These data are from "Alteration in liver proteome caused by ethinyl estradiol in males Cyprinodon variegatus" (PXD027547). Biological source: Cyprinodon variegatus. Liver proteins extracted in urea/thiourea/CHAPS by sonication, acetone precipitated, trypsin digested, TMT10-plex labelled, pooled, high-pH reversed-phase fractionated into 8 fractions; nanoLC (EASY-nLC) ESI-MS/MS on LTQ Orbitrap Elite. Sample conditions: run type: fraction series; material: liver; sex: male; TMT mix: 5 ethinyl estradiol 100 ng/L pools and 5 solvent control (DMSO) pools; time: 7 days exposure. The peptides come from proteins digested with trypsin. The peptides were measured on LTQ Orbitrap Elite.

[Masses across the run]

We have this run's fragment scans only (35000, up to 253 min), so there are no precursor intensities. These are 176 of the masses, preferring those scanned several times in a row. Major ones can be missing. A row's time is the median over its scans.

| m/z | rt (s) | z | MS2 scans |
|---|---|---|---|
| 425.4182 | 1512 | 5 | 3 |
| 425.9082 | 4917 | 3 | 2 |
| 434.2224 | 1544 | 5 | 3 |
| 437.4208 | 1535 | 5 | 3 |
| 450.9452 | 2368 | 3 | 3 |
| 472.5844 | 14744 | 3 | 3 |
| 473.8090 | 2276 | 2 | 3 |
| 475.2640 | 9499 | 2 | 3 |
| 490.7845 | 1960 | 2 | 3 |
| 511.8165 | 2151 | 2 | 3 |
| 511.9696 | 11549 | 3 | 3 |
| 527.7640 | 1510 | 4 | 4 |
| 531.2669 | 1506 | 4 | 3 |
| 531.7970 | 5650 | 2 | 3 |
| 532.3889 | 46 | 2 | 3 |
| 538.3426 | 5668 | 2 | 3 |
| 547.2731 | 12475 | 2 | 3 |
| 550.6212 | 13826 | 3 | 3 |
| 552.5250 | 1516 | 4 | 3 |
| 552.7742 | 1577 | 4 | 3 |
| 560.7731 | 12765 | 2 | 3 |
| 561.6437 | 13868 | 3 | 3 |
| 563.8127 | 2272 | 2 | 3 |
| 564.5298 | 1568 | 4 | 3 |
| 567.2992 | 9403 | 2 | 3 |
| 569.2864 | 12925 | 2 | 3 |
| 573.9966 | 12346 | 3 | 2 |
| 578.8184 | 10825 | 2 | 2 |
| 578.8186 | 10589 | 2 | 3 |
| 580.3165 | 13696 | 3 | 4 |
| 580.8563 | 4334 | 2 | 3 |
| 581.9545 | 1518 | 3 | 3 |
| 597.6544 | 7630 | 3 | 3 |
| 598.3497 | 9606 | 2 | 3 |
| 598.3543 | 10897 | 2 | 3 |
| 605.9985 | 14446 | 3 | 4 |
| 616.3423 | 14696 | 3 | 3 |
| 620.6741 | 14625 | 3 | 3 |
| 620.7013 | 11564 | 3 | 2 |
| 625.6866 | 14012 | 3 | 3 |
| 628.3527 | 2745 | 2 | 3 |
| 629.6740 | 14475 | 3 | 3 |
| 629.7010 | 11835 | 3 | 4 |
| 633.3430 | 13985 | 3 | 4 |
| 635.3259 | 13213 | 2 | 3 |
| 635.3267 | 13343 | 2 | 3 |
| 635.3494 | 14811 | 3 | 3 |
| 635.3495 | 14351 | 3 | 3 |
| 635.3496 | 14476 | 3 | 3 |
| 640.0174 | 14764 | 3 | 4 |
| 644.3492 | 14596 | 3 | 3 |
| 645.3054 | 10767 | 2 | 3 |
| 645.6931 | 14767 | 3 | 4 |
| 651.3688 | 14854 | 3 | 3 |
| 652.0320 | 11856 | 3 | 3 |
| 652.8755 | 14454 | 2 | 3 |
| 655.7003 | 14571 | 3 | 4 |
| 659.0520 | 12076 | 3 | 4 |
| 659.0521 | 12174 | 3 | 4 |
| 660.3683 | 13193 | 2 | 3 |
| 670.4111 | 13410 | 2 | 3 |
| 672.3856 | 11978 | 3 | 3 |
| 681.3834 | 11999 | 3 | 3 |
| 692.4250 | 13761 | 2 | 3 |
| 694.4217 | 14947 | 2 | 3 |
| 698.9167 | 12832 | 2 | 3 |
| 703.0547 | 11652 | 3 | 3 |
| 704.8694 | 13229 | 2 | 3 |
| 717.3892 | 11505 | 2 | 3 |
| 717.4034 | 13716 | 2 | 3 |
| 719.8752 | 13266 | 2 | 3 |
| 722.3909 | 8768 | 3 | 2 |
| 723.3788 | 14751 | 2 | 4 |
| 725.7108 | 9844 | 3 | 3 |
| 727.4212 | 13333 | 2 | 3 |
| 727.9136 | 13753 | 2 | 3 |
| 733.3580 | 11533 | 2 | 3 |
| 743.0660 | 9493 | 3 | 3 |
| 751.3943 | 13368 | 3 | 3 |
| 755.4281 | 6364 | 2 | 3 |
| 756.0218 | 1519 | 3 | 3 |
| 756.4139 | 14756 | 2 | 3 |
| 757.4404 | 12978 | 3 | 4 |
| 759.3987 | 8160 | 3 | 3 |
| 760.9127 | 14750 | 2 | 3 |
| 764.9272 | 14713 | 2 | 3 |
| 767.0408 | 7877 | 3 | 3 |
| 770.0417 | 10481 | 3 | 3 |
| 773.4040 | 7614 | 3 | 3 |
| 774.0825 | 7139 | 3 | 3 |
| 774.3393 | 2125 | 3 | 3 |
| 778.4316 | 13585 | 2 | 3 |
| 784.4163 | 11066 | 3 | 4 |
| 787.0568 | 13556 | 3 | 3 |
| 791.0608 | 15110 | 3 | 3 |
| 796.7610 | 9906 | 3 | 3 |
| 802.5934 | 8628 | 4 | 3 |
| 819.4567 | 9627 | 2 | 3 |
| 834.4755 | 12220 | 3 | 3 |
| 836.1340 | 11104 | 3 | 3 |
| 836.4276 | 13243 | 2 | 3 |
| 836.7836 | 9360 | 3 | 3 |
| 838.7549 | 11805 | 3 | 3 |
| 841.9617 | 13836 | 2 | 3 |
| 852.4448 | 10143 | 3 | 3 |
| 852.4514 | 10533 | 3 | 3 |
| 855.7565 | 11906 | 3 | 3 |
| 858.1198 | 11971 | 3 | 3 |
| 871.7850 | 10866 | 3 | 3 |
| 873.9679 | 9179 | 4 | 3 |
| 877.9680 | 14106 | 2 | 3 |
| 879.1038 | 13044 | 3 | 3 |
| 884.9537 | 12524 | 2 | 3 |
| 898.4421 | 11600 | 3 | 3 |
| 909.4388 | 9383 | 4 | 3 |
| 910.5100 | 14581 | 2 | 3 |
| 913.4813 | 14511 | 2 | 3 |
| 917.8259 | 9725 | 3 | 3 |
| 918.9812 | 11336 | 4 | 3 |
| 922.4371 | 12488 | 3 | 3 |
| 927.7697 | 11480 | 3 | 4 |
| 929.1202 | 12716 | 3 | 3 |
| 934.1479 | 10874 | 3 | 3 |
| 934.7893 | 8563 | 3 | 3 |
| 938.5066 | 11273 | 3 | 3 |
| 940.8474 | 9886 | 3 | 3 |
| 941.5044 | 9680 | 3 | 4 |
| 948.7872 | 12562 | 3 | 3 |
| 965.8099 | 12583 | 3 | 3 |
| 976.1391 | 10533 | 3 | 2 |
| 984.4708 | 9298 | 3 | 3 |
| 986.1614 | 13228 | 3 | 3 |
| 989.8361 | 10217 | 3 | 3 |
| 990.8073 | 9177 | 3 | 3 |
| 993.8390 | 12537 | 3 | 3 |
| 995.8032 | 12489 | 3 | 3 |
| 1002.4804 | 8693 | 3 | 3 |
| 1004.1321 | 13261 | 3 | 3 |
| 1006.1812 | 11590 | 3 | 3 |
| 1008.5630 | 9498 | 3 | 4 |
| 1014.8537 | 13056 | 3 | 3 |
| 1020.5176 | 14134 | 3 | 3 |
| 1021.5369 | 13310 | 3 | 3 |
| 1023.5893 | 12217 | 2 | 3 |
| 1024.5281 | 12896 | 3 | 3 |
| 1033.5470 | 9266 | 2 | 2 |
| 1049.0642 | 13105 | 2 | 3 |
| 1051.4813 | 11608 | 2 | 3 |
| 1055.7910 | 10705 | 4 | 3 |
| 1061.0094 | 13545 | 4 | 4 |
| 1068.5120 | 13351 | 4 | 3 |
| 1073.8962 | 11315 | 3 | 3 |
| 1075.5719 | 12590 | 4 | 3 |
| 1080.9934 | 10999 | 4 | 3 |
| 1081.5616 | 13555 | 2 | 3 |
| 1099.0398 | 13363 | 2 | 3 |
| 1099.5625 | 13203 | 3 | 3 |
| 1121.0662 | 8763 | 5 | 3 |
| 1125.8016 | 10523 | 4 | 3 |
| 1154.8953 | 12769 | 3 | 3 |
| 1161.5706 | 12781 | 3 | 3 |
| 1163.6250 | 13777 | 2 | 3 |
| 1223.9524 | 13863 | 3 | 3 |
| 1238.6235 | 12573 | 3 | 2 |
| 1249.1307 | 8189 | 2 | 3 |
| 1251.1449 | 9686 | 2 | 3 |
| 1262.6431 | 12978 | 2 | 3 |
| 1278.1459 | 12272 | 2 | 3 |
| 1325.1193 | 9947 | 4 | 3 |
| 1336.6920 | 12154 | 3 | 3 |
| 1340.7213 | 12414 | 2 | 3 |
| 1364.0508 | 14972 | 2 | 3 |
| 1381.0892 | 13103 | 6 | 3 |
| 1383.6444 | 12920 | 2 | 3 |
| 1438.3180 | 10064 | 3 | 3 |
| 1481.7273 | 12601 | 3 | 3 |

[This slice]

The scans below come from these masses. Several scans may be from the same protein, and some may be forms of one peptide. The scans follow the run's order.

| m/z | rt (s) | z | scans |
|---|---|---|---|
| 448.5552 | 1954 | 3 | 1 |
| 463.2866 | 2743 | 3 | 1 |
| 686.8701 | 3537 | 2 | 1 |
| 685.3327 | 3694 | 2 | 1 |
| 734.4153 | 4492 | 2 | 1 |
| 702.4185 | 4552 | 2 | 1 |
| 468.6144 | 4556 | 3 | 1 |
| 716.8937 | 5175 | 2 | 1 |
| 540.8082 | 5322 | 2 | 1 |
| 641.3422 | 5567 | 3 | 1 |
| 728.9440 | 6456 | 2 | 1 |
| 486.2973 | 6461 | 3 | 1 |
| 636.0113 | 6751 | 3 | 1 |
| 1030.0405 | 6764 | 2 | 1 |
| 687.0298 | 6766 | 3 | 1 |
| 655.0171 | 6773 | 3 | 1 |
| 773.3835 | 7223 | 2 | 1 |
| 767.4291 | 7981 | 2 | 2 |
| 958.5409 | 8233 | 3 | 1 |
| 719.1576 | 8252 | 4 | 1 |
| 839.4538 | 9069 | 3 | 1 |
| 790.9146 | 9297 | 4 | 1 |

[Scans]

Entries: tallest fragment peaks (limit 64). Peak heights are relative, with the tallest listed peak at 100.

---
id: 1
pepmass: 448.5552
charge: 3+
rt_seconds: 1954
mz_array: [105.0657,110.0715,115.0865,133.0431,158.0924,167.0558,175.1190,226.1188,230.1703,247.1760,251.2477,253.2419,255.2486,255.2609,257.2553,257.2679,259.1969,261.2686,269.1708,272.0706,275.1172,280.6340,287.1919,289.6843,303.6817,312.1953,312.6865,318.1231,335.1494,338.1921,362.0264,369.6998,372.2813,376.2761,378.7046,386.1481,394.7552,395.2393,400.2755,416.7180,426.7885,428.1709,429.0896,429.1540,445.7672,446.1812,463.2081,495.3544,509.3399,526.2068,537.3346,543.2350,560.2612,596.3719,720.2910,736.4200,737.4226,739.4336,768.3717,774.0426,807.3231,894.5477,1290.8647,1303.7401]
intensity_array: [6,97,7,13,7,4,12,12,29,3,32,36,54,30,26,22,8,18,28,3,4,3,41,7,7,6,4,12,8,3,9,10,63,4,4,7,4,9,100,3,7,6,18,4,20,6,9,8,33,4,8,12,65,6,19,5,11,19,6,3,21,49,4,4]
Peptide: (tmt)-GIHSC(cam)PQC(cam)R
Posterior probability: 0.99
Other possibilities: none
Protein: a variant or close relative of Uncharacterized protein (A0A3Q2DAV9)
Annotated peaks: 175.1190 [y1 +R]; 335.1494 [y2 +C(cam)]; 463.2081 [y3 +Q]; 560.2612 [y4 +P]; 280.6340 [y4++]; 720.2910 [y5 +C(cam)]; 807.3231 [y6 +S]; 287.1919 [b1 +(tmt)-G]; 400.2755 [b2 +I]; 537.3346 [b3 +H]; 269.1708 [b3++]; 312.6865 [b4++ +S]; 158.0924 [y1-NH3]; 318.1231 [y2-NH3]; 446.1812 [y3-NH3]; 543.2350 [y4-NH3]; 303.6817 [b4-H2O++]; 259.1969 [a1]; 372.2813 [a2]; 509.3399 [a3]; 226.1188 [internal-PQ]; 386.1481 [internal-C(cam)PQ]; 110.0715 [imm(H)]; 133.0431 [imm(C(cam))]; 230.1703 [tag ion]

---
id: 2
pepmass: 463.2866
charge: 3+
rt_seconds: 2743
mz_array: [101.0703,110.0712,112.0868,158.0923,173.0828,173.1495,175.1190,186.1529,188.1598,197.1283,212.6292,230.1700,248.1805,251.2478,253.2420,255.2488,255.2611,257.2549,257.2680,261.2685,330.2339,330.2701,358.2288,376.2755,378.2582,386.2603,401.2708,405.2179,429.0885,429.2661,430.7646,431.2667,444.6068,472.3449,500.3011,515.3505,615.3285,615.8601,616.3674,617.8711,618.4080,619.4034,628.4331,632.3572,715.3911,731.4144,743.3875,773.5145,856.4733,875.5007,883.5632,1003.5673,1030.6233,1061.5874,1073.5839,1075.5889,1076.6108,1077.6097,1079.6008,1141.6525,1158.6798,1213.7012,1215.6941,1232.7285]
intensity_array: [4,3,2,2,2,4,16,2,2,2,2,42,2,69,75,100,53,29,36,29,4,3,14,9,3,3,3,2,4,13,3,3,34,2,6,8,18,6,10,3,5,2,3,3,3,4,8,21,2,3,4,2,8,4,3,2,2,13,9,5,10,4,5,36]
Peptide: (tmt)-QAADQIK(tmt)R
Posterior probability: 0.99
Other possibilities: none
Protein: Succinate--CoA ligase [GDP-forming] subunit beta, mitochondrial (SUCLG2, A0A3Q2C7K3)
Annotated peaks: 175.1190 [y1 +R]; 773.5145 [y4 +QIK(tmt)]; 1030.6233 [y7 +AAD]; 358.2288 [b1 +(tmt)-Q]; 429.2661 [b2 +A]; 500.3011 [b3 +A]; 615.3285 [b4 +D]; 743.3875 [b5 +Q]; 856.4733 [b6 +I]; 158.0923 [y1-NH3]; 515.3505 [y2-NH3]; 628.4331 [y3-NH3]; 330.2339 [a1]; 401.2708 [a2]; 715.3911 [a5]; 101.0703 [imm(Q)]; 112.0868 [imm(R-NH3)]; 230.1700 [tag ion]

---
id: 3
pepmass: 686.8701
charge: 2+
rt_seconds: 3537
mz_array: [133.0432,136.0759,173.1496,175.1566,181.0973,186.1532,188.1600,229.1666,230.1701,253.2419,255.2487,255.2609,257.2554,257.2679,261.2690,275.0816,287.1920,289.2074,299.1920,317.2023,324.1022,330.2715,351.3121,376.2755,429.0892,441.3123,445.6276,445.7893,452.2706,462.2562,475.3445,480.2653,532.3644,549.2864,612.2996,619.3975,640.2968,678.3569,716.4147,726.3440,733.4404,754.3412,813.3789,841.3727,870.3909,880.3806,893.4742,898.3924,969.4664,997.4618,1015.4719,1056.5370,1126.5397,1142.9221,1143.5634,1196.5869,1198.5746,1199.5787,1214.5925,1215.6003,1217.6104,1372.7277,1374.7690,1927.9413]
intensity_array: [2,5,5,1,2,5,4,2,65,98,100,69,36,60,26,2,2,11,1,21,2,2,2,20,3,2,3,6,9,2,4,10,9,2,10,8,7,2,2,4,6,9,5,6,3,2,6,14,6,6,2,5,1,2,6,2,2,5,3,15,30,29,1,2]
Peptide: (tmt)-SYC(cam)NSGVK(tmt)
Posterior probability: 0.99
Other possibilities: none
Protein: 3-hydroxybutyrate dehydrogenase, type 1 (A0A3Q2ECZ2)
Annotated peaks: 376.2755 [y1 +K(tmt)]; 475.3445 [y2 +V]; 532.3644 [y3 +G]; 619.3975 [y4 +S]; 733.4404 [y5 +N]; 893.4742 [y6 +C(cam)]; 1056.5370 [y7 +Y]; 317.2023 [b1 +(tmt)-S]; 480.2653 [b2 +Y]; 640.2968 [b3 +C(cam)]; 754.3412 [b4 +N]; 841.3727 [b5 +S]; 898.3924 [b6 +G]; 997.4618 [b7 +V]; 716.4147 [y5-NH3]; 462.2562 [b2-H2O]; 880.3806 [b6-H2O]; 289.2074 [a1]; 452.2706 [a2]; 612.2996 [a3]; 726.3440 [a4]; 813.3789 [a5]; 969.4664 [a7]; 678.3569 [p-NH3++]; 1372.7277 [p]; 133.0432 [imm(C(cam))]; 136.0759 [imm(Y)]; 230.1701 [tag ion]

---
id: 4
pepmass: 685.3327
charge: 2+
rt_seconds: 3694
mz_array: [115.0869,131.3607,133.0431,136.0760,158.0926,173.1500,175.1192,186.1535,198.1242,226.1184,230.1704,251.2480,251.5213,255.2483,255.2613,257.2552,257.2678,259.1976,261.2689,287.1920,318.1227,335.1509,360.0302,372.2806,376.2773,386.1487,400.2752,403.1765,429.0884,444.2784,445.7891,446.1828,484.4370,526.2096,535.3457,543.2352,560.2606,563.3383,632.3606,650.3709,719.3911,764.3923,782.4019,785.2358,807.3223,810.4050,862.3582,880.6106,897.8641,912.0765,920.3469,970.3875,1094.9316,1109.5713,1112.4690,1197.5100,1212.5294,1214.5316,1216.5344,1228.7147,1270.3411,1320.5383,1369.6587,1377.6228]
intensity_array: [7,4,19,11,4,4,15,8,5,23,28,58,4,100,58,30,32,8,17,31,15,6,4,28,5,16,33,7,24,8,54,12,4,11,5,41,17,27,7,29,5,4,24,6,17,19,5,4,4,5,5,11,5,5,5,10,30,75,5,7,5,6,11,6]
Peptide: (tmt)-GIYSC(cam)PQC(cam)R
Posterior probability: 0.99
Other possibilities: none
Protein: Uncharacterized protein (A0A3Q2DAV9)
Annotated peaks: 175.1192 [y1 +R]; 335.1509 [y2 +C(cam)]; 560.2606 [y4 +PQ]; 807.3223 [y6 +SC(cam)]; 970.3875 [y7 +Y]; 287.1920 [b1 +(tmt)-G]; 400.2752 [b2 +I]; 563.3383 [b3 +Y]; 650.3709 [b4 +S]; 810.4050 [b5 +C(cam)]; 158.0926 [y1-NH3]; 318.1227 [y2-NH3]; 446.1828 [y3-NH3]; 543.2352 [y4-NH3]; 632.3606 [b4-H2O]; 259.1976 [a1]; 372.2806 [a2]; 535.3457 [a3]; 782.4019 [a5]; 1369.6587 [p]; 386.1487 [internal-C(cam)PQ]; 133.0431 [imm(C(cam))]; 136.0760 [imm(Y)]; 230.1704 [tag ion]

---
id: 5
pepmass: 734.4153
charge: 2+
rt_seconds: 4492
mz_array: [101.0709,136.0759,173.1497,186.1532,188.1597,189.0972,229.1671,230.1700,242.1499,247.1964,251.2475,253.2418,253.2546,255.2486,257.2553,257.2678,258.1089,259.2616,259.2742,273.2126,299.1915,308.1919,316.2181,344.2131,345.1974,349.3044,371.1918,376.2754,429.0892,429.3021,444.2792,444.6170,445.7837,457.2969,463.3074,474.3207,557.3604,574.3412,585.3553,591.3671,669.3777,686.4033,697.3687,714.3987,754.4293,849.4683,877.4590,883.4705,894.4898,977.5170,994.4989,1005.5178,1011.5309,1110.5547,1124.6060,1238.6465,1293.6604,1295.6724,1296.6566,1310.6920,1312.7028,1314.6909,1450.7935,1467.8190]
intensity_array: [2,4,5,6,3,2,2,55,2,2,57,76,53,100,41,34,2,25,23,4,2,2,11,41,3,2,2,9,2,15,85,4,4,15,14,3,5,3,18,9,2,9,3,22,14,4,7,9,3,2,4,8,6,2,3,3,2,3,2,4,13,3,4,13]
Peptide: (tmt)-NLQEYQSK(tmt)
Posterior probability: 0.99
Other possibilities: none
Protein: Succinate--CoA ligase [GDP-forming] subunit beta, mitochondrial (SUCLG2, A0A3Q2C7K3)
Annotated peaks: 376.2754 [y1 +K(tmt)]; 463.3074 [y2 +S]; 591.3671 [y3 +Q]; 754.4293 [y4 +Y]; 883.4705 [y5 +E]; 1011.5309 [y6 +Q]; 1124.6060 [y7 +L]; 344.2131 [b1 +(tmt)-N]; 457.2969 [b2 +L]; 585.3553 [b3 +Q]; 714.3987 [b4 +E]; 877.4590 [b5 +Y]; 1005.5178 [b6 +Q]; 574.3412 [y3-NH3]; 994.4989 [y6-NH3]; 697.3687 [b4-NH3]; 316.2181 [a1]; 429.3021 [a2]; 557.3604 [a3]; 686.4033 [a4]; 849.4683 [a5]; 1467.8190 [p]; 371.1918 [internal-LQE]; 101.0709 [imm(Q)]; 136.0759 [imm(Y)]; 230.1700 [tag ion]

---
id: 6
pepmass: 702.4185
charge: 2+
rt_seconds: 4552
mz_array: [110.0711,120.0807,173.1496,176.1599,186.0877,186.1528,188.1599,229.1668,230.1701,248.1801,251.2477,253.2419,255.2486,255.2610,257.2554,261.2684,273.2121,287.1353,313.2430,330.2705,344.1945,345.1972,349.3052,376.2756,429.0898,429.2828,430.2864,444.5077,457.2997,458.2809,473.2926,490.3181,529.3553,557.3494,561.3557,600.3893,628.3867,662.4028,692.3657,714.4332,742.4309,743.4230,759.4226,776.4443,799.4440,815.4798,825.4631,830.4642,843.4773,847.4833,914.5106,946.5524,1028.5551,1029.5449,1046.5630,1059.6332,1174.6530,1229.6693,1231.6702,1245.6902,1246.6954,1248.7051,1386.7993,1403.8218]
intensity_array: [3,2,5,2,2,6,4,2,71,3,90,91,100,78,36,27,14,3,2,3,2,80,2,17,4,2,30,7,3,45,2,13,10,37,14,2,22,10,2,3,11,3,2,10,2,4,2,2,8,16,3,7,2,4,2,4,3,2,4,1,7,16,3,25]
Peptide: (tmt)-DIVANTANK(tmt)
Posterior probability: 0.99
Other possibilities: none
Protein: 3-hydroxybutyrate dehydrogenase, type 1 (A0A3Q2ECZ2)
Annotated peaks: 376.2756 [y1 +K(tmt)]; 490.3181 [y2 +N]; 561.3557 [y3 +A]; 662.4028 [y4 +T]; 776.4443 [y5 +N]; 847.4833 [y6 +A]; 946.5524 [y7 +V]; 1059.6332 [y8 +I]; 345.1972 [b1 +(tmt)-D]; 458.2809 [b2 +I]; 557.3494 [b3 +V]; 628.3867 [b4 +A]; 742.4309 [b5 +N]; 843.4773 [b6 +T]; 914.5106 [b7 +A]; 1028.5551 [b8 +N]; 473.2926 [y2-NH3]; 759.4226 [y5-NH3]; 830.4642 [y6-NH3]; 825.4631 [b6-H2O]; 430.2864 [a2]; 529.3553 [a3]; 600.3893 [a4]; 714.4332 [a5]; 815.4798 [a6]; 1403.8218 [p]; 287.1353 [internal-ANT]; 230.1701 [tag ion]

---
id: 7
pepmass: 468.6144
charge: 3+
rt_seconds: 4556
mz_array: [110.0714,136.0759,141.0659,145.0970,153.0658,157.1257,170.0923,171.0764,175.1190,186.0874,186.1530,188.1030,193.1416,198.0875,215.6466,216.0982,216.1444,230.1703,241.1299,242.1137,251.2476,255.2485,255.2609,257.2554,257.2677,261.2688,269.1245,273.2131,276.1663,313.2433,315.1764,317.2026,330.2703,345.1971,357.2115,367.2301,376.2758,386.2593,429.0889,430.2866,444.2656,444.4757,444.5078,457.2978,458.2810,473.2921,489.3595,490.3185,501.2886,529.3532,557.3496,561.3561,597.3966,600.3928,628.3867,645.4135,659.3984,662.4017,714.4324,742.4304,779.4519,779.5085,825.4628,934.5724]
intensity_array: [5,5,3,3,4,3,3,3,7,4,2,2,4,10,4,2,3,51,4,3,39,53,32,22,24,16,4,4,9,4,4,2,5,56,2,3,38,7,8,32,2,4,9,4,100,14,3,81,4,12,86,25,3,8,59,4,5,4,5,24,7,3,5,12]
The same neutral mass as scan 6, at another charge and at about the same time. Shared peaks include that scan's b2, b3, b4, b5, y1, y2, y3 and y4.
Peptide: (tmt)-DIVANTANK(tmt)
Posterior probability: 0.99
Other possibilities: none
Protein: 3-hydroxybutyrate dehydrogenase, type 1 (A0A3Q2ECZ2)
Annotated peaks: 376.2758 [y1 +K(tmt)]; 490.3185 [y2 +N]; 561.3561 [y3 +A]; 662.4017 [y4 +T]; 345.1971 [b1 +(tmt)-D]; 458.2810 [b2 +I]; 557.3496 [b3 +V]; 628.3867 [b4 +A]; 742.4304 [b5 +N]; 473.2921 [y2-NH3]; 825.4628 [b6-H2O]; 317.2026 [a1]; 430.2866 [a2]; 529.3532 [a3]; 600.3928 [a4]; 714.4324 [a5]; 186.0874 [internal-AN]; 188.1030 [internal-NT-CO]; 198.0875 [internal-NT-H2O]; 216.0982 [internal-NT]; 230.1703 [tag ion]

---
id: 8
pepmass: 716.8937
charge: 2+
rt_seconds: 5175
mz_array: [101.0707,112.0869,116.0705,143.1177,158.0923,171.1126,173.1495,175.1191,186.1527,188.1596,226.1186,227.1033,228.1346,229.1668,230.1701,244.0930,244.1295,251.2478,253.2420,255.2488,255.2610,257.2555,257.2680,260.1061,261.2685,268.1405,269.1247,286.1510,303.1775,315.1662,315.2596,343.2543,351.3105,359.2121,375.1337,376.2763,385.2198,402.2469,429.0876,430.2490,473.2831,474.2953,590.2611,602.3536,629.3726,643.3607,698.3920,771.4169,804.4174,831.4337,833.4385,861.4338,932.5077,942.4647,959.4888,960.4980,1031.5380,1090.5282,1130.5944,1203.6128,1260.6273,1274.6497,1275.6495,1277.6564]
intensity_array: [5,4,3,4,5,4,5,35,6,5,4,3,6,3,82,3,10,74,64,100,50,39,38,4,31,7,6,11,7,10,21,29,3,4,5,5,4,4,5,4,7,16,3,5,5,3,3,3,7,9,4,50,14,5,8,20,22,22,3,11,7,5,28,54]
Peptide: (tmt)-LMQDSGVAVQR
Posterior probability: 0.99
Other possibilities: none
Protein: Succinate--CoA ligase [GDP-forming] subunit beta, mitochondrial (SUCLG2, A0A3Q2C7K3)
Annotated peaks: 175.1191 [y1 +R]; 303.1775 [y2 +Q]; 402.2469 [y3 +V]; 473.2831 [y4 +A]; 629.3726 [y6 +GV]; 831.4337 [y8 +DS]; 959.4888 [y9 +Q]; 1090.5282 [y10 +M]; 343.2543 [b1 +(tmt)-L]; 474.2953 [b2 +M]; 602.3536 [b3 +Q]; 804.4174 [b5 +DS]; 861.4338 [b6 +G]; 960.4980 [b7 +V]; 1031.5380 [b8 +A]; 158.0923 [y1-NH3]; 286.1510 [y2-NH3]; 385.2198 [y3-NH3]; 698.3920 [y7-H2O]; 942.4647 [y9-NH3]; 315.2596 [a1]; 833.4385 [a6]; 932.5077 [a7]; 226.1186 [internal-SGV-H2O]; 228.1346 [internal-GVA]; 244.1295 [internal-SGV]; 315.1662 [internal-SGVA]; 375.1337 [internal-MQD]; 101.0707 [imm(Q)]; 112.0869 [imm(R-NH3)]; 230.1701 [tag ion]

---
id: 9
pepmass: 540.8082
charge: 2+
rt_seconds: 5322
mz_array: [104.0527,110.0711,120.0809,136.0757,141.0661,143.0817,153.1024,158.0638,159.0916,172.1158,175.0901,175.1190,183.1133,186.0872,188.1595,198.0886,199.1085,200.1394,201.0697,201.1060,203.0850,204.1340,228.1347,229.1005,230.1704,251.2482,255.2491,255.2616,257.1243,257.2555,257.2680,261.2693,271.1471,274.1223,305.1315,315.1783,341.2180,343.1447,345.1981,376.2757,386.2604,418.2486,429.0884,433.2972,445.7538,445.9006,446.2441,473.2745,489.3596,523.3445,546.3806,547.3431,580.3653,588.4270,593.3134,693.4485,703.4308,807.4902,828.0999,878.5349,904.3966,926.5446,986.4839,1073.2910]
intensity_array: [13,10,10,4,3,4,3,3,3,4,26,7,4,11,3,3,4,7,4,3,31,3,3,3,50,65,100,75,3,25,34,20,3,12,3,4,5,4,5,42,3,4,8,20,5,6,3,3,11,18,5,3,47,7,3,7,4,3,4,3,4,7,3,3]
Peptide: MAANLGFK(tmt)
Posterior probability: 0.99
Other possibilities: none
Protein: Succinate--CoA ligase [GDP-forming] subunit beta, mitochondrial (SUCLG2, A0A3Q2C7K3)
Annotated peaks: 376.2757 [y1 +K(tmt)]; 523.3445 [y2 +F]; 580.3653 [y3 +G]; 693.4485 [y4 +L]; 807.4902 [y5 +N]; 878.5349 [y6 +A]; 203.0850 [b2 +MA]; 274.1223 [b3 +A]; 175.0901 [a2]; 257.1243 [internal-AAN]; 104.0527 [imm(M)]; 120.0809 [imm(F)]; 230.1704 [tag ion]

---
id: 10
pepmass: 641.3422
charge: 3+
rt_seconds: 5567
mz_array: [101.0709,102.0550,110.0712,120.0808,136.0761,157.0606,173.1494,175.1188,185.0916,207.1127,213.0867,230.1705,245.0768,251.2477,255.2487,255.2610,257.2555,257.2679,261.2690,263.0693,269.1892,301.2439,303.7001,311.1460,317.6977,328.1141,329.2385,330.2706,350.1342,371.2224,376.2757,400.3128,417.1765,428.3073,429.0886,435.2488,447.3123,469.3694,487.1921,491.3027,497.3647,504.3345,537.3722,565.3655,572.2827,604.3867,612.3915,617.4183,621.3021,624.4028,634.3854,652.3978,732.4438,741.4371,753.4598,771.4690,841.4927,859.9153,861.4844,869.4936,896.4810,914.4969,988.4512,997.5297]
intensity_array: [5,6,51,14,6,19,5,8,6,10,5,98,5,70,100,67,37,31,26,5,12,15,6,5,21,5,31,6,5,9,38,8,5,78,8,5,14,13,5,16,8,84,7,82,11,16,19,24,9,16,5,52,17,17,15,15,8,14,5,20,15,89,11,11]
Peptide: (tmt)-VVHSFDM(ox)EDIGAK(tmt)
Posterior probability: 0.99
Other possibilities: none
Protein: Zgc:110843 (A0A3Q2DCZ6)
Annotated peaks: 376.2757 [y1 +K(tmt)]; 447.3123 [y2 +A]; 504.3345 [y3 +G]; 617.4183 [y4 +I]; 732.4438 [y5 +D]; 861.4844 [y6 +E]; 329.2385 [b1 +(tmt)-V]; 428.3073 [b2 +V]; 565.3655 [b3 +H]; 652.3978 [b4 +S]; 914.4969 [b6 +FD]; 634.3854 [b4-H2O]; 317.6977 [b4-H2O++]; 896.4810 [b6-H2O]; 997.5297 [b7-CH4SO]; 301.2439 [a1]; 400.3128 [a2]; 537.3722 [a3]; 624.4028 [a4]; 245.0768 [internal-ED]; 263.0693 [internal-DM(ox)]; 350.1342 [internal-SFD]; 487.1921 [internal-HSFD]; 102.0550 [imm(E)]; 110.0712 [imm(H)]; 120.0808 [imm(F)]; 230.1705 [tag ion]

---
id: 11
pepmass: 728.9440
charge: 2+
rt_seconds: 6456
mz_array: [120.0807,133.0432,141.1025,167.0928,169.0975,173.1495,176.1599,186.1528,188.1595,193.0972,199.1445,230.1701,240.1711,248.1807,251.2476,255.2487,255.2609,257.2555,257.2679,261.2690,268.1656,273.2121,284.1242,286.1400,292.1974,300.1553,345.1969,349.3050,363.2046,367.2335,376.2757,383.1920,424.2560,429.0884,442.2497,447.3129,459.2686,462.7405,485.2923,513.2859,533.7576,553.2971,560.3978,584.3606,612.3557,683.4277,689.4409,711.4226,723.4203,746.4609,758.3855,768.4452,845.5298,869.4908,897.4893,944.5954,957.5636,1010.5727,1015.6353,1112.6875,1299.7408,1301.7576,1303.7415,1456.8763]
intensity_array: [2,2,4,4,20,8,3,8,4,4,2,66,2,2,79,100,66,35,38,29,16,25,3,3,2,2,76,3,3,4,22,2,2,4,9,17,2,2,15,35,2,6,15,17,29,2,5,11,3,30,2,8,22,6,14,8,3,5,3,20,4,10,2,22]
Peptide: (tmt)-DPAVVGELAK(tmt)
Posterior probability: 0.99
Other possibilities: none
Protein: Succinate--CoA ligase [GDP-forming] subunit beta, mitochondrial (SUCLG2, A0A3Q2C7K3)
Annotated peaks: 376.2757 [y1 +K(tmt)]; 447.3129 [y2 +A]; 560.3978 [y3 +L]; 689.4409 [y4 +E]; 746.4609 [y5 +G]; 845.5298 [y6 +V]; 944.5954 [y7 +V]; 1015.6353 [y8 +A]; 1112.6875 [y9 +P]; 345.1969 [b1 +(tmt)-D]; 442.2497 [b2 +P]; 513.2859 [b3 +A]; 612.3557 [b4 +V]; 711.4226 [b5 +V]; 768.4452 [b6 +G]; 897.4893 [b7 +E]; 1010.5727 [b8 +L]; 485.2923 [a3]; 584.3606 [a4]; 683.4277 [a5]; 869.4908 [a7]; 1456.8763 [p]; 268.1656 [internal-PAV]; 286.1400 [internal-VGE]; 300.1553 [internal-GEL]; 367.2335 [internal-PAVV]; 424.2560 [internal-PAVVG]; 553.2971 [internal-PAVVGE]; 230.1701 [tag ion]

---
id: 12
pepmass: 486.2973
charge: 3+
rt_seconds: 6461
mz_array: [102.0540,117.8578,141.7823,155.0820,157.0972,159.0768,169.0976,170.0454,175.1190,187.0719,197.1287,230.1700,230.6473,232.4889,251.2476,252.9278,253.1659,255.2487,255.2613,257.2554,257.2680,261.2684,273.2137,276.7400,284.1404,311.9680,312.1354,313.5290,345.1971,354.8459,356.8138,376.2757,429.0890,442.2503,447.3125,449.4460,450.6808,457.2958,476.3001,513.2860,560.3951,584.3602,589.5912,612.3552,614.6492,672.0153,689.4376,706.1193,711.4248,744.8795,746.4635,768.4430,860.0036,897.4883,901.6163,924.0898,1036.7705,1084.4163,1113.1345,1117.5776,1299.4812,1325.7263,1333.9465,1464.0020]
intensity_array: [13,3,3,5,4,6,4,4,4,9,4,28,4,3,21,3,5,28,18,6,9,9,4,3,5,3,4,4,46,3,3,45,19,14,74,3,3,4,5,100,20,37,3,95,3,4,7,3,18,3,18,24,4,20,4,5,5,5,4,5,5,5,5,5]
Same neutral mass as scan 11, in a different charge state and at about the same time. The peaks in common include that scan's b5, b6, b7, y1, y2, y3, y4 and y5.
Peptide: (tmt)-DPAVVGELAK(tmt)
Posterior probability: 0.99
Other possibilities: none
Protein: Succinate--CoA ligase [GDP-forming] subunit beta, mitochondrial (SUCLG2, A0A3Q2C7K3)
Annotated peaks: 376.2757 [y1 +K(tmt)]; 447.3125 [y2 +A]; 560.3951 [y3 +L]; 689.4376 [y4 +E]; 746.4635 [y5 +G]; 345.1971 [b1 +(tmt)-D]; 442.2503 [b2 +P]; 513.2860 [b3 +A]; 612.3552 [b4 +V]; 711.4248 [b5 +V]; 768.4430 [b6 +G]; 897.4883 [b7 +E]; 584.3602 [a4]; 157.0972 [internal-VG]; 159.0768 [internal-GE-CO]; 169.0976 [internal-PA]; 187.0719 [internal-GE]; 102.0540 [imm(E)]; 230.1700 [tag ion]

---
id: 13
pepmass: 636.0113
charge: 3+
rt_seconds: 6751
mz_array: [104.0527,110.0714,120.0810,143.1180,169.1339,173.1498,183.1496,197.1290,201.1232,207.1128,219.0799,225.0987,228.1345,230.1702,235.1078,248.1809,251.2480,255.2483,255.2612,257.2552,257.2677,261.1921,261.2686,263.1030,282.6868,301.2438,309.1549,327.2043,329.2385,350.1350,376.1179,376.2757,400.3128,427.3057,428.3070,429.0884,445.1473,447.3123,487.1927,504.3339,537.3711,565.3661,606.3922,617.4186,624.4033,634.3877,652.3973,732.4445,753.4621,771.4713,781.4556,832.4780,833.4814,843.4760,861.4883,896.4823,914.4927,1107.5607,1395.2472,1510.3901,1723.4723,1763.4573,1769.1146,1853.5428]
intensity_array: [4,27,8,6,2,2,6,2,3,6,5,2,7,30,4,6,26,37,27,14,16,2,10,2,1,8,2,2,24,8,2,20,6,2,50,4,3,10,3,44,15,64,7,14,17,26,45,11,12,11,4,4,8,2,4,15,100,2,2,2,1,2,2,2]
Compared with scan 10, the neutral mass is about 15.99 Da lighter. Recurring here: that scan's b4, b6, y1, y2, y3, y4, y5 and y6.
Peptide: (tmt)-VVHSFDMEDIGAK(tmt)
Posterior probability: 0.99
Other possibilities: none
Protein: Zgc:110843 (A0A3Q2DCZ6)
Annotated peaks: 376.2757 [y1 +K(tmt)]; 447.3123 [y2 +A]; 504.3339 [y3 +G]; 617.4186 [y4 +I]; 732.4445 [y5 +D]; 861.4883 [y6 +E]; 1107.5607 [y8 +DM]; 329.2385 [b1 +(tmt)-V]; 428.3070 [b2 +V]; 565.3661 [b3 +H]; 652.3973 [b4 +S]; 914.4927 [b6 +FD]; 843.4760 [y6-H2O]; 634.3877 [b4-H2O]; 781.4556 [b5-H2O]; 896.4823 [b6-H2O]; 301.2438 [a1]; 400.3128 [a2]; 537.3711 [a3]; 624.4033 [a4]; 207.1128 [internal-SF-CO]; 225.0987 [internal-HS]; 235.1078 [internal-SF]; 263.1030 [internal-FD]; 350.1350 [internal-SFD]; 376.1179 [internal-DME]; 487.1927 [internal-HSFD]; 104.0527 [imm(M)]; 110.0714 [imm(H)]; 120.0810 [imm(F)]; 230.1702 [tag ion]

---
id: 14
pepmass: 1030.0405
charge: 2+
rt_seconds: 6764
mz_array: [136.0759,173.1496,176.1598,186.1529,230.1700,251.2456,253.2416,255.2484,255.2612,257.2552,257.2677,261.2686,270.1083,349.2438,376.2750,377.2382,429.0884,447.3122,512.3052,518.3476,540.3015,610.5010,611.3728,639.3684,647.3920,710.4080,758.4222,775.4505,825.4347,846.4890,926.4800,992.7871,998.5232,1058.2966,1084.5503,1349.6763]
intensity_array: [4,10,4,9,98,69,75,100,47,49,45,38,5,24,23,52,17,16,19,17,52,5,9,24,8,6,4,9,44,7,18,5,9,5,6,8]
Peptide: (tmt)-FYVADTASEAQEAAK(tmt)
Posterior probability: 0.99
Other possibilities: none
Protein: Succinate--CoA ligase [GDP-forming] subunit beta, mitochondrial (SUCLG2, A0A3Q2C7K3)
Annotated peaks: 376.2750 [y1 +K(tmt)]; 447.3122 [y2 +A]; 518.3476 [y3 +A]; 647.3920 [y4 +E]; 775.4505 [y5 +Q]; 846.4890 [y6 +A]; 1349.6763 [y11]; 377.2382 [b1 +(tmt)-F]; 540.3015 [b2 +Y]; 639.3684 [b3 +V]; 710.4080 [b4 +A]; 825.4347 [b5 +D]; 926.4800 [b6 +T]; 1084.5503 [b8 +AS]; 758.4222 [y5-NH3]; 349.2438 [a1]; 512.3052 [a2]; 611.3728 [a3]; 136.0759 [imm(Y)]; 230.1700 [tag ion]

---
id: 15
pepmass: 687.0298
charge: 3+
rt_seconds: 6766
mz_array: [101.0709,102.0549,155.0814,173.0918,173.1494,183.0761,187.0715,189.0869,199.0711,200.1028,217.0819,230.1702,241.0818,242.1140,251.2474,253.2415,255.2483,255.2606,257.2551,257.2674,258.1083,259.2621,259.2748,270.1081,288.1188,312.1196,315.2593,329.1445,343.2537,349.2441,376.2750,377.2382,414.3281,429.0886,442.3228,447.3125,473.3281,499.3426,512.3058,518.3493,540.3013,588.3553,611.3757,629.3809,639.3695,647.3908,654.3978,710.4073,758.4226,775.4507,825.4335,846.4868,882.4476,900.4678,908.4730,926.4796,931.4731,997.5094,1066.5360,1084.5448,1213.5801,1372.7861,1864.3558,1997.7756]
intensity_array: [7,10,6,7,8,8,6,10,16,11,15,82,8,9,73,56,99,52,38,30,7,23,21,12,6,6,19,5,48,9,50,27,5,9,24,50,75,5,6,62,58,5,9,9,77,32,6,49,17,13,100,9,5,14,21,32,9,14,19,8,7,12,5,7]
Same neutral mass as scan 14, at another charge and at about the same time. Shared peaks include that scan's b6, b8, y1, y2, y3, y4, y5 and y6.
Peptide: (tmt)-FYVADTASEAQEAAK(tmt)
Posterior probability: 0.99
Other possibilities: none
Protein: Succinate--CoA ligase [GDP-forming] subunit beta, mitochondrial (SUCLG2, A0A3Q2C7K3)
Annotated peaks: 376.2750 [y1 +K(tmt)]; 447.3125 [y2 +A]; 518.3493 [y3 +A]; 647.3908 [y4 +E]; 775.4507 [y5 +Q]; 846.4868 [y6 +A]; 377.2382 [b1 +(tmt)-F]; 540.3013 [b2 +Y]; 639.3695 [b3 +V]; 710.4073 [b4 +A]; 825.4335 [b5 +D]; 926.4796 [b6 +T]; 997.5094 [b7 +A]; 1084.5448 [b8 +S]; 629.3809 [y4-H2O]; 758.4226 [y5-NH3]; 908.4730 [b6-H2O]; 1066.5360 [b8-H2O]; 349.2441 [a1]; 512.3058 [a2]; 611.3757 [a3]; 155.0814 [internal-TA-H2O]; 173.0918 [internal-TA]; 187.0715 [internal-AD]; 189.0869 [internal-DT-CO]; 199.0711 [internal-DT-H2O]; 200.1028 [internal-AQ]; 217.0819 [internal-DT]; 258.1083 [internal-QE]; 270.1081 [internal-ADT-H2O]; 288.1188 [internal-ADT]; 329.1445 [internal-EAQ]; 101.0709 [imm(Q)]; 102.0549 [imm(E)]; 230.1702 [tag ion]
Probably co-isolated: (tmt)-LVPDMDPK(tmt), 2+, precursor 686.90. Ions: 442.3228 [b2]; 473.3281 [y2]; 588.3553 [y3]; 654.3978 [b4]; 900.4678 [b6]; 931.4731 [y6]

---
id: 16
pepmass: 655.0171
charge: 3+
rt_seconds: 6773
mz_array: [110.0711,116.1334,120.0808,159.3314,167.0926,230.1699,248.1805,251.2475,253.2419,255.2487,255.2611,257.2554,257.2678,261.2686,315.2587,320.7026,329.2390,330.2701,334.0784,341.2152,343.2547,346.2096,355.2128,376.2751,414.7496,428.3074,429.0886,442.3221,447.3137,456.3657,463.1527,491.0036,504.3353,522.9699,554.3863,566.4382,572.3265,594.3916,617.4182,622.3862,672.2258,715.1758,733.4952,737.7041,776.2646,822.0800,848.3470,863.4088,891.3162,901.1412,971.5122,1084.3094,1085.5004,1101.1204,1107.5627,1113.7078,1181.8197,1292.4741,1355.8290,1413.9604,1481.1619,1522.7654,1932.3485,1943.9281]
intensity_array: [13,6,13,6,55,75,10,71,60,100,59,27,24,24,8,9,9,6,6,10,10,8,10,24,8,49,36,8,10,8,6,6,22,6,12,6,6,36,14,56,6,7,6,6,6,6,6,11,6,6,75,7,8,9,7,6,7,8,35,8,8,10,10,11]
Relative to scan 13, the neutral mass is about 57.02 Da heavier. Shared peaks include that scan's b1, b2, y1, y2, y3, y4 and y8. Shifted by that mass: that scan's b3 to 622.3862, b6 to 971.5122.
Peptide: (tmt)-VVH(cam)SFDMEDIGAK(tmt)
Posterior probability: 0.90
Other possibilities: none
Protein: Zgc:110843 (A0A3Q2DCZ6)
Annotated peaks: 376.2751 [y1 +K(tmt)]; 447.3137 [y2 +A]; 504.3353 [y3 +G]; 617.4182 [y4 +I]; 1107.5627 [y8]; 329.2390 [b1 +(tmt)-V]; 428.3074 [b2 +V]; 622.3862 [b3 +H(cam)]; 355.2128 [b4++ +S]; 971.5122 [b6 +FD]; 346.2096 [b4-H2O++]; 594.3916 [a3]; 110.0711 [imm(H)]; 120.0808 [imm(F)]; 230.1699 [tag ion]

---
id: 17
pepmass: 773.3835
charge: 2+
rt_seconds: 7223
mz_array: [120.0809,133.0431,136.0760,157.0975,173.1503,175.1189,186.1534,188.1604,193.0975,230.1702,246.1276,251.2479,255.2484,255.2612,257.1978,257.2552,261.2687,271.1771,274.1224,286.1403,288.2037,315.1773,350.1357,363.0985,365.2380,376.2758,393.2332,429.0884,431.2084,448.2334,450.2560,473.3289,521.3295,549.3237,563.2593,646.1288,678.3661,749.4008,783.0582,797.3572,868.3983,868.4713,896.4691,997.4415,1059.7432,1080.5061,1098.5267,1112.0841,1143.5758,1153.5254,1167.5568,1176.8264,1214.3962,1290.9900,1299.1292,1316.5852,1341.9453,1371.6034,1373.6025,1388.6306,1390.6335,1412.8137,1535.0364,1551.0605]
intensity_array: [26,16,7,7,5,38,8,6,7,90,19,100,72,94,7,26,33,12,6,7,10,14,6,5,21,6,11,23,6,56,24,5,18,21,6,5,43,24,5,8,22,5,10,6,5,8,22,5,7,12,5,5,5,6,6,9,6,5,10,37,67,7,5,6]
Peptide: (tmt)-YGVEAFSDC(cam)LR
Posterior probability: 0.99
Other possibilities: none
Protein: 3-hydroxybutyrate dehydrogenase, type 1 (A0A3Q2ECZ2)
Annotated peaks: 175.1189 [y1 +R]; 288.2037 [y2 +L]; 448.2334 [y3 +C(cam)]; 563.2593 [y4 +D]; 797.3572 [y6 +FS]; 868.3983 [y7 +A]; 997.4415 [y8 +E]; 1153.5254 [y10 +GV]; 393.2332 [b1 +(tmt)-Y]; 450.2560 [b2 +G]; 549.3237 [b3 +V]; 678.3661 [b4 +E]; 749.4008 [b5 +A]; 896.4691 [b6 +F]; 1098.5267 [b8 +SD]; 271.1771 [y2-NH3]; 431.2084 [y3-NH3]; 1080.5061 [b8-H2O]; 365.2380 [a1]; 521.3295 [a3]; 868.4713 [a6]; 286.1403 [internal-GVE]; 350.1357 [internal-FSD]; 363.0985 [internal-SDC(cam)]; 120.0809 [imm(F)]; 133.0431 [imm(C(cam))]; 136.0760 [imm(Y)]; 230.1702 [tag ion]

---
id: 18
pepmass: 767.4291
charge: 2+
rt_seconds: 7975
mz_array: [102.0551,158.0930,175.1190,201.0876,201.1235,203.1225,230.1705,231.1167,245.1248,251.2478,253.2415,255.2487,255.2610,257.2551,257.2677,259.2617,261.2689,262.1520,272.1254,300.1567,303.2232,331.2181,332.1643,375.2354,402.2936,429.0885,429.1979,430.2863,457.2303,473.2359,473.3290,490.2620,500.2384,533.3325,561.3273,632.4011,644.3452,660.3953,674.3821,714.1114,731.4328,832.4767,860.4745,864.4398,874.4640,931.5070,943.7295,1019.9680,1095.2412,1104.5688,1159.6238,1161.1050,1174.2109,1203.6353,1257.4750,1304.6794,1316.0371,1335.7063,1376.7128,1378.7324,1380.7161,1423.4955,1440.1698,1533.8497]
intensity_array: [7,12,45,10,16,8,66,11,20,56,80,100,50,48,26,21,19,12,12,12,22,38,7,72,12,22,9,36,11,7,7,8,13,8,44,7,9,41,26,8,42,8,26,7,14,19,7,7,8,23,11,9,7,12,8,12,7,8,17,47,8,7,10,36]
Peptide: (tmt)-TVMVAEALDISR
Posterior probability: 0.99
Other possibilities: none
Protein: Succinate--CoA ligase [GDP-forming] subunit beta, mitochondrial (SUCLG2, A0A3Q2C7K3)
Annotated peaks: 175.1190 [y1 +R]; 262.1520 [y2 +S]; 375.2354 [y3 +I]; 490.2620 [y4 +D]; 674.3821 [y6 +AL]; 874.4640 [y8 +AE]; 1104.5688 [y10 +MV]; 1203.6353 [y11 +V]; 331.2181 [b1 +(tmt)-T]; 430.2863 [b2 +V]; 561.3273 [b3 +M]; 660.3953 [b4 +V]; 731.4328 [b5 +A]; 860.4745 [b6 +E]; 931.5070 [b7 +A]; 1159.6238 [b9 +LD]; 158.0930 [y1-NH3]; 245.1248 [y2-NH3]; 473.2359 [y4-NH3]; 303.2232 [a1]; 402.2936 [a2]; 533.3325 [a3]; 632.4011 [a4]; 832.4767 [a6]; 1533.8497 [p]; 272.1254 [internal-AEA]; 300.1567 [internal-VAE]; 429.1979 [internal-EALD]; 102.0551 [imm(E)]; 230.1705 [tag ion]

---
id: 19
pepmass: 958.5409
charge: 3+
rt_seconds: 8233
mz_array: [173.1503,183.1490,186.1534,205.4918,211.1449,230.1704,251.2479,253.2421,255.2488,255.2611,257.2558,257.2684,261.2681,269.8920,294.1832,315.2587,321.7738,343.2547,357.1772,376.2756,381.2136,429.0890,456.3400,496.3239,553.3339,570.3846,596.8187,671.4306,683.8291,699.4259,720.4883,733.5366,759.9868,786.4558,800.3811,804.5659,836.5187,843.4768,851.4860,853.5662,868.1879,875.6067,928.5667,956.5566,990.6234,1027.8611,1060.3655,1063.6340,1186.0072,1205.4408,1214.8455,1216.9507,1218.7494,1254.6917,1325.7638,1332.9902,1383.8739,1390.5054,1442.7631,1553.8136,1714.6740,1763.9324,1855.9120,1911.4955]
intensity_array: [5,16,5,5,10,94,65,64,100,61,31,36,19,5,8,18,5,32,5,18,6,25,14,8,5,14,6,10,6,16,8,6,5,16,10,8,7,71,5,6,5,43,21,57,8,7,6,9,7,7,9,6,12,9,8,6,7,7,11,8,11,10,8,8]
Peptide: (tmt)-ILNESGLPITSADDLDDAAK(tmt)K(tmt)
Posterior probability: 0.99
Other possibilities: none
Protein: Succinate--CoA ligase [GDP-forming] subunit beta, mitochondrial (SUCLG2, A0A3Q2C7K3)
Annotated peaks: 376.2756 [y1 +K(tmt)]; 733.5366 [y2 +K(tmt)]; 804.5659 [y3 +A]; 875.6067 [y4 +A]; 990.6234 [y5 +D]; 553.3339 [y6++ +D]; 1218.7494 [y7 +L]; 343.2547 [b1 +(tmt)-I]; 456.3400 [b2 +L]; 570.3846 [b3 +N]; 699.4259 [b4 +E]; 786.4558 [b5 +S]; 843.4768 [b6 +G]; 956.5566 [b7 +L]; 315.2587 [a1]; 671.4306 [a4]; 928.5667 [a7]; 357.1772 [internal-LNE]; 230.1704 [tag ion]

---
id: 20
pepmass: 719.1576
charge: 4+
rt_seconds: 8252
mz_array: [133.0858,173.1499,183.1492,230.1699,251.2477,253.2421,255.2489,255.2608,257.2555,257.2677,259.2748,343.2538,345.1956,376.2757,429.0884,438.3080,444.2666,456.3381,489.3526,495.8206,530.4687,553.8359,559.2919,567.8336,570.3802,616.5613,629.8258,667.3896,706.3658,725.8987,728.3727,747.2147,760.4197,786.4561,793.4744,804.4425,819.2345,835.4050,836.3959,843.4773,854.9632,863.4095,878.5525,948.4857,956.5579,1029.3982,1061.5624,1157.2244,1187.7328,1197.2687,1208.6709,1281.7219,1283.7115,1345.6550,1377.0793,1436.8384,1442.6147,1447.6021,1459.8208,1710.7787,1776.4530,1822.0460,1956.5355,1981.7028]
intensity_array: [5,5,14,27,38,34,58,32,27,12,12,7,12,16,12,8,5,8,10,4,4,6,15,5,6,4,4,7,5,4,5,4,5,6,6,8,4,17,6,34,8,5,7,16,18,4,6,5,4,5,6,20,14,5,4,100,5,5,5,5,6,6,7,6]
Same neutral mass as scan 19, at another charge and at about the same time. Shared peaks include scan 19's b1, b2, b3, b5, b6, b7 and y1.
Peptide: (tmt)-ILNESGLPITSADDLDDAAK(tmt)K(tmt)
Posterior probability: 0.99
Other possibilities: none
Protein: Succinate--CoA ligase [GDP-forming] subunit beta, mitochondrial (SUCLG2, A0A3Q2C7K3)
Annotated peaks: 376.2757 [y1 +K(tmt)]; 438.3080 [y4++ +AAK(tmt)]; 495.8206 [y5++ +D]; 667.3896 [y8++ +DLD]; 760.4197 [y10++ +AD]; 343.2538 [b1 +(tmt)-I]; 456.3381 [b2 +L]; 570.3802 [b3 +N]; 786.4561 [b5 +ES]; 843.4773 [b6 +G]; 956.5579 [b7 +L]; 230.1699 [tag ion]

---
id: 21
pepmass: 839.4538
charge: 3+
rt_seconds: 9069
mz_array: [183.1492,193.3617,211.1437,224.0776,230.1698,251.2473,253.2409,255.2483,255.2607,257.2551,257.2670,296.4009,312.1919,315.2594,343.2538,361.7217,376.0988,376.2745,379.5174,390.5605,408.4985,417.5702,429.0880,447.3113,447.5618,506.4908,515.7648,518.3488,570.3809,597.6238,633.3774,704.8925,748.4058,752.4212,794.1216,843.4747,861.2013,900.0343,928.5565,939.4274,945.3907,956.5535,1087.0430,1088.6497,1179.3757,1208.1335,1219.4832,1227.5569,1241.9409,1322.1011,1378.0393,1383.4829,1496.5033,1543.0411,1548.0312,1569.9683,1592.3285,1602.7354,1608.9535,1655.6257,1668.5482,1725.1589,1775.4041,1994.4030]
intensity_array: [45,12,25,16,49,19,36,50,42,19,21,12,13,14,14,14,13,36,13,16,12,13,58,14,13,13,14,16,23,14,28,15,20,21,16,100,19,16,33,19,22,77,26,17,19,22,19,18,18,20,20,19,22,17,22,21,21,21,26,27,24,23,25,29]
Compared with scan 19, this peptide measures about 357.26 Da lighter. The peaks in common include scan 19's b1, b3, b6, b7 and y1. Moved by the same mass: scan 19's y3 to 447.3113 (y2 here), y4 to 518.3488 (y3 here), y5 to 633.3774 (y4 here).
Peptide: (tmt)-ILNESGLPITSADDLDDAAK(tmt)
Posterior probability: 0.90
Other possibilities: none
Protein: Succinate--CoA ligase [GDP-forming] subunit beta, mitochondrial (SUCLG2, A0A3Q2C7K3)
Annotated peaks: 376.2745 [y1 +K(tmt)]; 447.3113 [y2 +A]; 518.3488 [y3 +A]; 633.3774 [y4 +D]; 748.4058 [y5 +D]; 343.2538 [b1 +(tmt)-I]; 570.3809 [b3 +LN]; 843.4747 [b6 +ESG]; 956.5535 [b7 +L]; 315.2594 [a1]; 312.1919 [internal-PIT]; 230.1698 [tag ion]

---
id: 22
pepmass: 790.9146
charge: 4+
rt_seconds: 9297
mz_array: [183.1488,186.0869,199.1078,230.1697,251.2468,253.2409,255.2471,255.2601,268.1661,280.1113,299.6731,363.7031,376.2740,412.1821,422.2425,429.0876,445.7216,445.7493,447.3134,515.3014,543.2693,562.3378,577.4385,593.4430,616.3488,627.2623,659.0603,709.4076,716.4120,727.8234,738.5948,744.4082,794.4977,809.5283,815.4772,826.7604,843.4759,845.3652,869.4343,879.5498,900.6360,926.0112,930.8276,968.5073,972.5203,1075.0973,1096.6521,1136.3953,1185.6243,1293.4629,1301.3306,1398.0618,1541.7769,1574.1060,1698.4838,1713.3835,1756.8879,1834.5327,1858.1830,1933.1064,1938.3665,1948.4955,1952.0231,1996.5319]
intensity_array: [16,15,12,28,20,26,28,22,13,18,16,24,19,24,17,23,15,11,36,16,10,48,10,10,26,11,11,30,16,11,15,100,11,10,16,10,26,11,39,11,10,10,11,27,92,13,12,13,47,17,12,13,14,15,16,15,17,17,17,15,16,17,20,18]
Peptide: (tmt)-VDATQVEVNPLGETPEGQVVC(cam)FDAK(tmt)
Posterior probability: 0.99
Other possibilities: none
Protein: Succinate--CoA ligase [GDP-forming] subunit beta, mitochondrial (SUCLG2, A0A3Q2C7K3)
Annotated peaks: 376.2740 [y1 +K(tmt)]; 447.3134 [y2 +A]; 562.3378 [y3 +D]; 709.4076 [y4 +F]; 869.4343 [y5 +C(cam)]; 968.5073 [y6 +V]; 515.3014 [b3 +(tmt)-VDA]; 616.3488 [b4 +T]; 744.4082 [b5 +Q]; 843.4759 [b6 +V]; 972.5203 [b7 +E]; 1185.6243 [b9 +VN]; 716.4120 [a5]; 815.4772 [a6]; 268.1661 [internal-PLG]; 412.1821 [internal-PEGQ]; 230.1697 [tag ion]

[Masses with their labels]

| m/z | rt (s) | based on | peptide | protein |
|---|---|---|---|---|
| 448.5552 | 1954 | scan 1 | (tmt)-GIHSC(cam)PQC(cam)R | a variant or close relative of Uncharacterized protein (A0A3Q2DAV9) |
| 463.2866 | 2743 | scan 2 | (tmt)-QAADQIK(tmt)R | SUCLG2 |
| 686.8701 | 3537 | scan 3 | (tmt)-SYC(cam)NSGVK(tmt) | 3-hydroxybutyrate dehydrogenase, type 1 (A0A3Q2ECZ2) |
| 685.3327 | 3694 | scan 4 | (tmt)-GIYSC(cam)PQC(cam)R | Uncharacterized protein (A0A3Q2DAV9) |
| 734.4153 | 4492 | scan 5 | (tmt)-NLQEYQSK(tmt) | SUCLG2 |
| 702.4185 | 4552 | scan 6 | (tmt)-DIVANTANK(tmt) | 3-hydroxybutyrate dehydrogenase, type 1 (A0A3Q2ECZ2) |
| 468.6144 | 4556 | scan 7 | (tmt)-DIVANTANK(tmt) | 3-hydroxybutyrate dehydrogenase, type 1 (A0A3Q2ECZ2) |
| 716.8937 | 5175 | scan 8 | (tmt)-LMQDSGVAVQR | SUCLG2 |
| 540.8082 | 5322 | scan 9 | MAANLGFK(tmt) | SUCLG2 |
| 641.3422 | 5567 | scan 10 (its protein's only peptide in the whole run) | (tmt)-VVHSFDM(ox)EDIGAK(tmt) | Zgc:110843 (A0A3Q2DCZ6) (rests on one peptide) |
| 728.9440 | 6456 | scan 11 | (tmt)-DPAVVGELAK(tmt) | SUCLG2 |
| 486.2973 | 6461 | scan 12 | (tmt)-DPAVVGELAK(tmt) | SUCLG2 |
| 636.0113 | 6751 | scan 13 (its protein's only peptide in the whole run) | (tmt)-VVHSFDMEDIGAK(tmt) | Zgc:110843 (A0A3Q2DCZ6) (rests on one peptide) |
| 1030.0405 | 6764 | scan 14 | (tmt)-FYVADTASEAQEAAK(tmt) | SUCLG2 |
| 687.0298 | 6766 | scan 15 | (tmt)-FYVADTASEAQEAAK(tmt) | SUCLG2 |
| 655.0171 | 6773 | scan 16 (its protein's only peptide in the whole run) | (tmt)-VVH(cam)SFDMEDIGAK(tmt) | Zgc:110843 (A0A3Q2DCZ6) (rests on one peptide) |
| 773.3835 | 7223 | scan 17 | (tmt)-YGVEAFSDC(cam)LR | 3-hydroxybutyrate dehydrogenase, type 1 (A0A3Q2ECZ2) |
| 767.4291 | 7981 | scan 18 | (tmt)-TVMVAEALDISR | SUCLG2 |
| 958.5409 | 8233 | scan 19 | (tmt)-ILNESGLPITSADDLDDAAK(tmt)K(tmt) | SUCLG2 |
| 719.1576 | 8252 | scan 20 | (tmt)-ILNESGLPITSADDLDDAAK(tmt)K(tmt) | SUCLG2 |
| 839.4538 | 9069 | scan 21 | (tmt)-ILNESGLPITSADDLDDAAK(tmt) | SUCLG2 |
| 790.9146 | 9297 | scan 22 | (tmt)-VDATQVEVNPLGETPEGQVVC(cam)FDAK(tmt) | SUCLG2 |

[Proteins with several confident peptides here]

- Scans 1 and 4: 2 peptides of Uncharacterized protein (A0A3Q2DAV9) or of its close relatives.
- Scans 2, 5, 8, 9, 11, 12, 14, 15, 18, 19, 20, 21 and 22: 10 peptides of Succinate--CoA ligase [GDP-forming] subunit beta, mitochondrial (SUCLG2, A0A3Q2C7K3). These scans cover residues 39-46, 48-73, 109-118, 139-150, 207-214, 220-227, 235-259 and 404-424 of its 431 residues.
- Scans 3, 6, 7 and 17: 3 peptides of 3-hydroxybutyrate dehydrogenase, type 1 (A0A3Q2ECZ2). These scans cover residues 232-242, 270-278 and 305-312 of its 361 residues.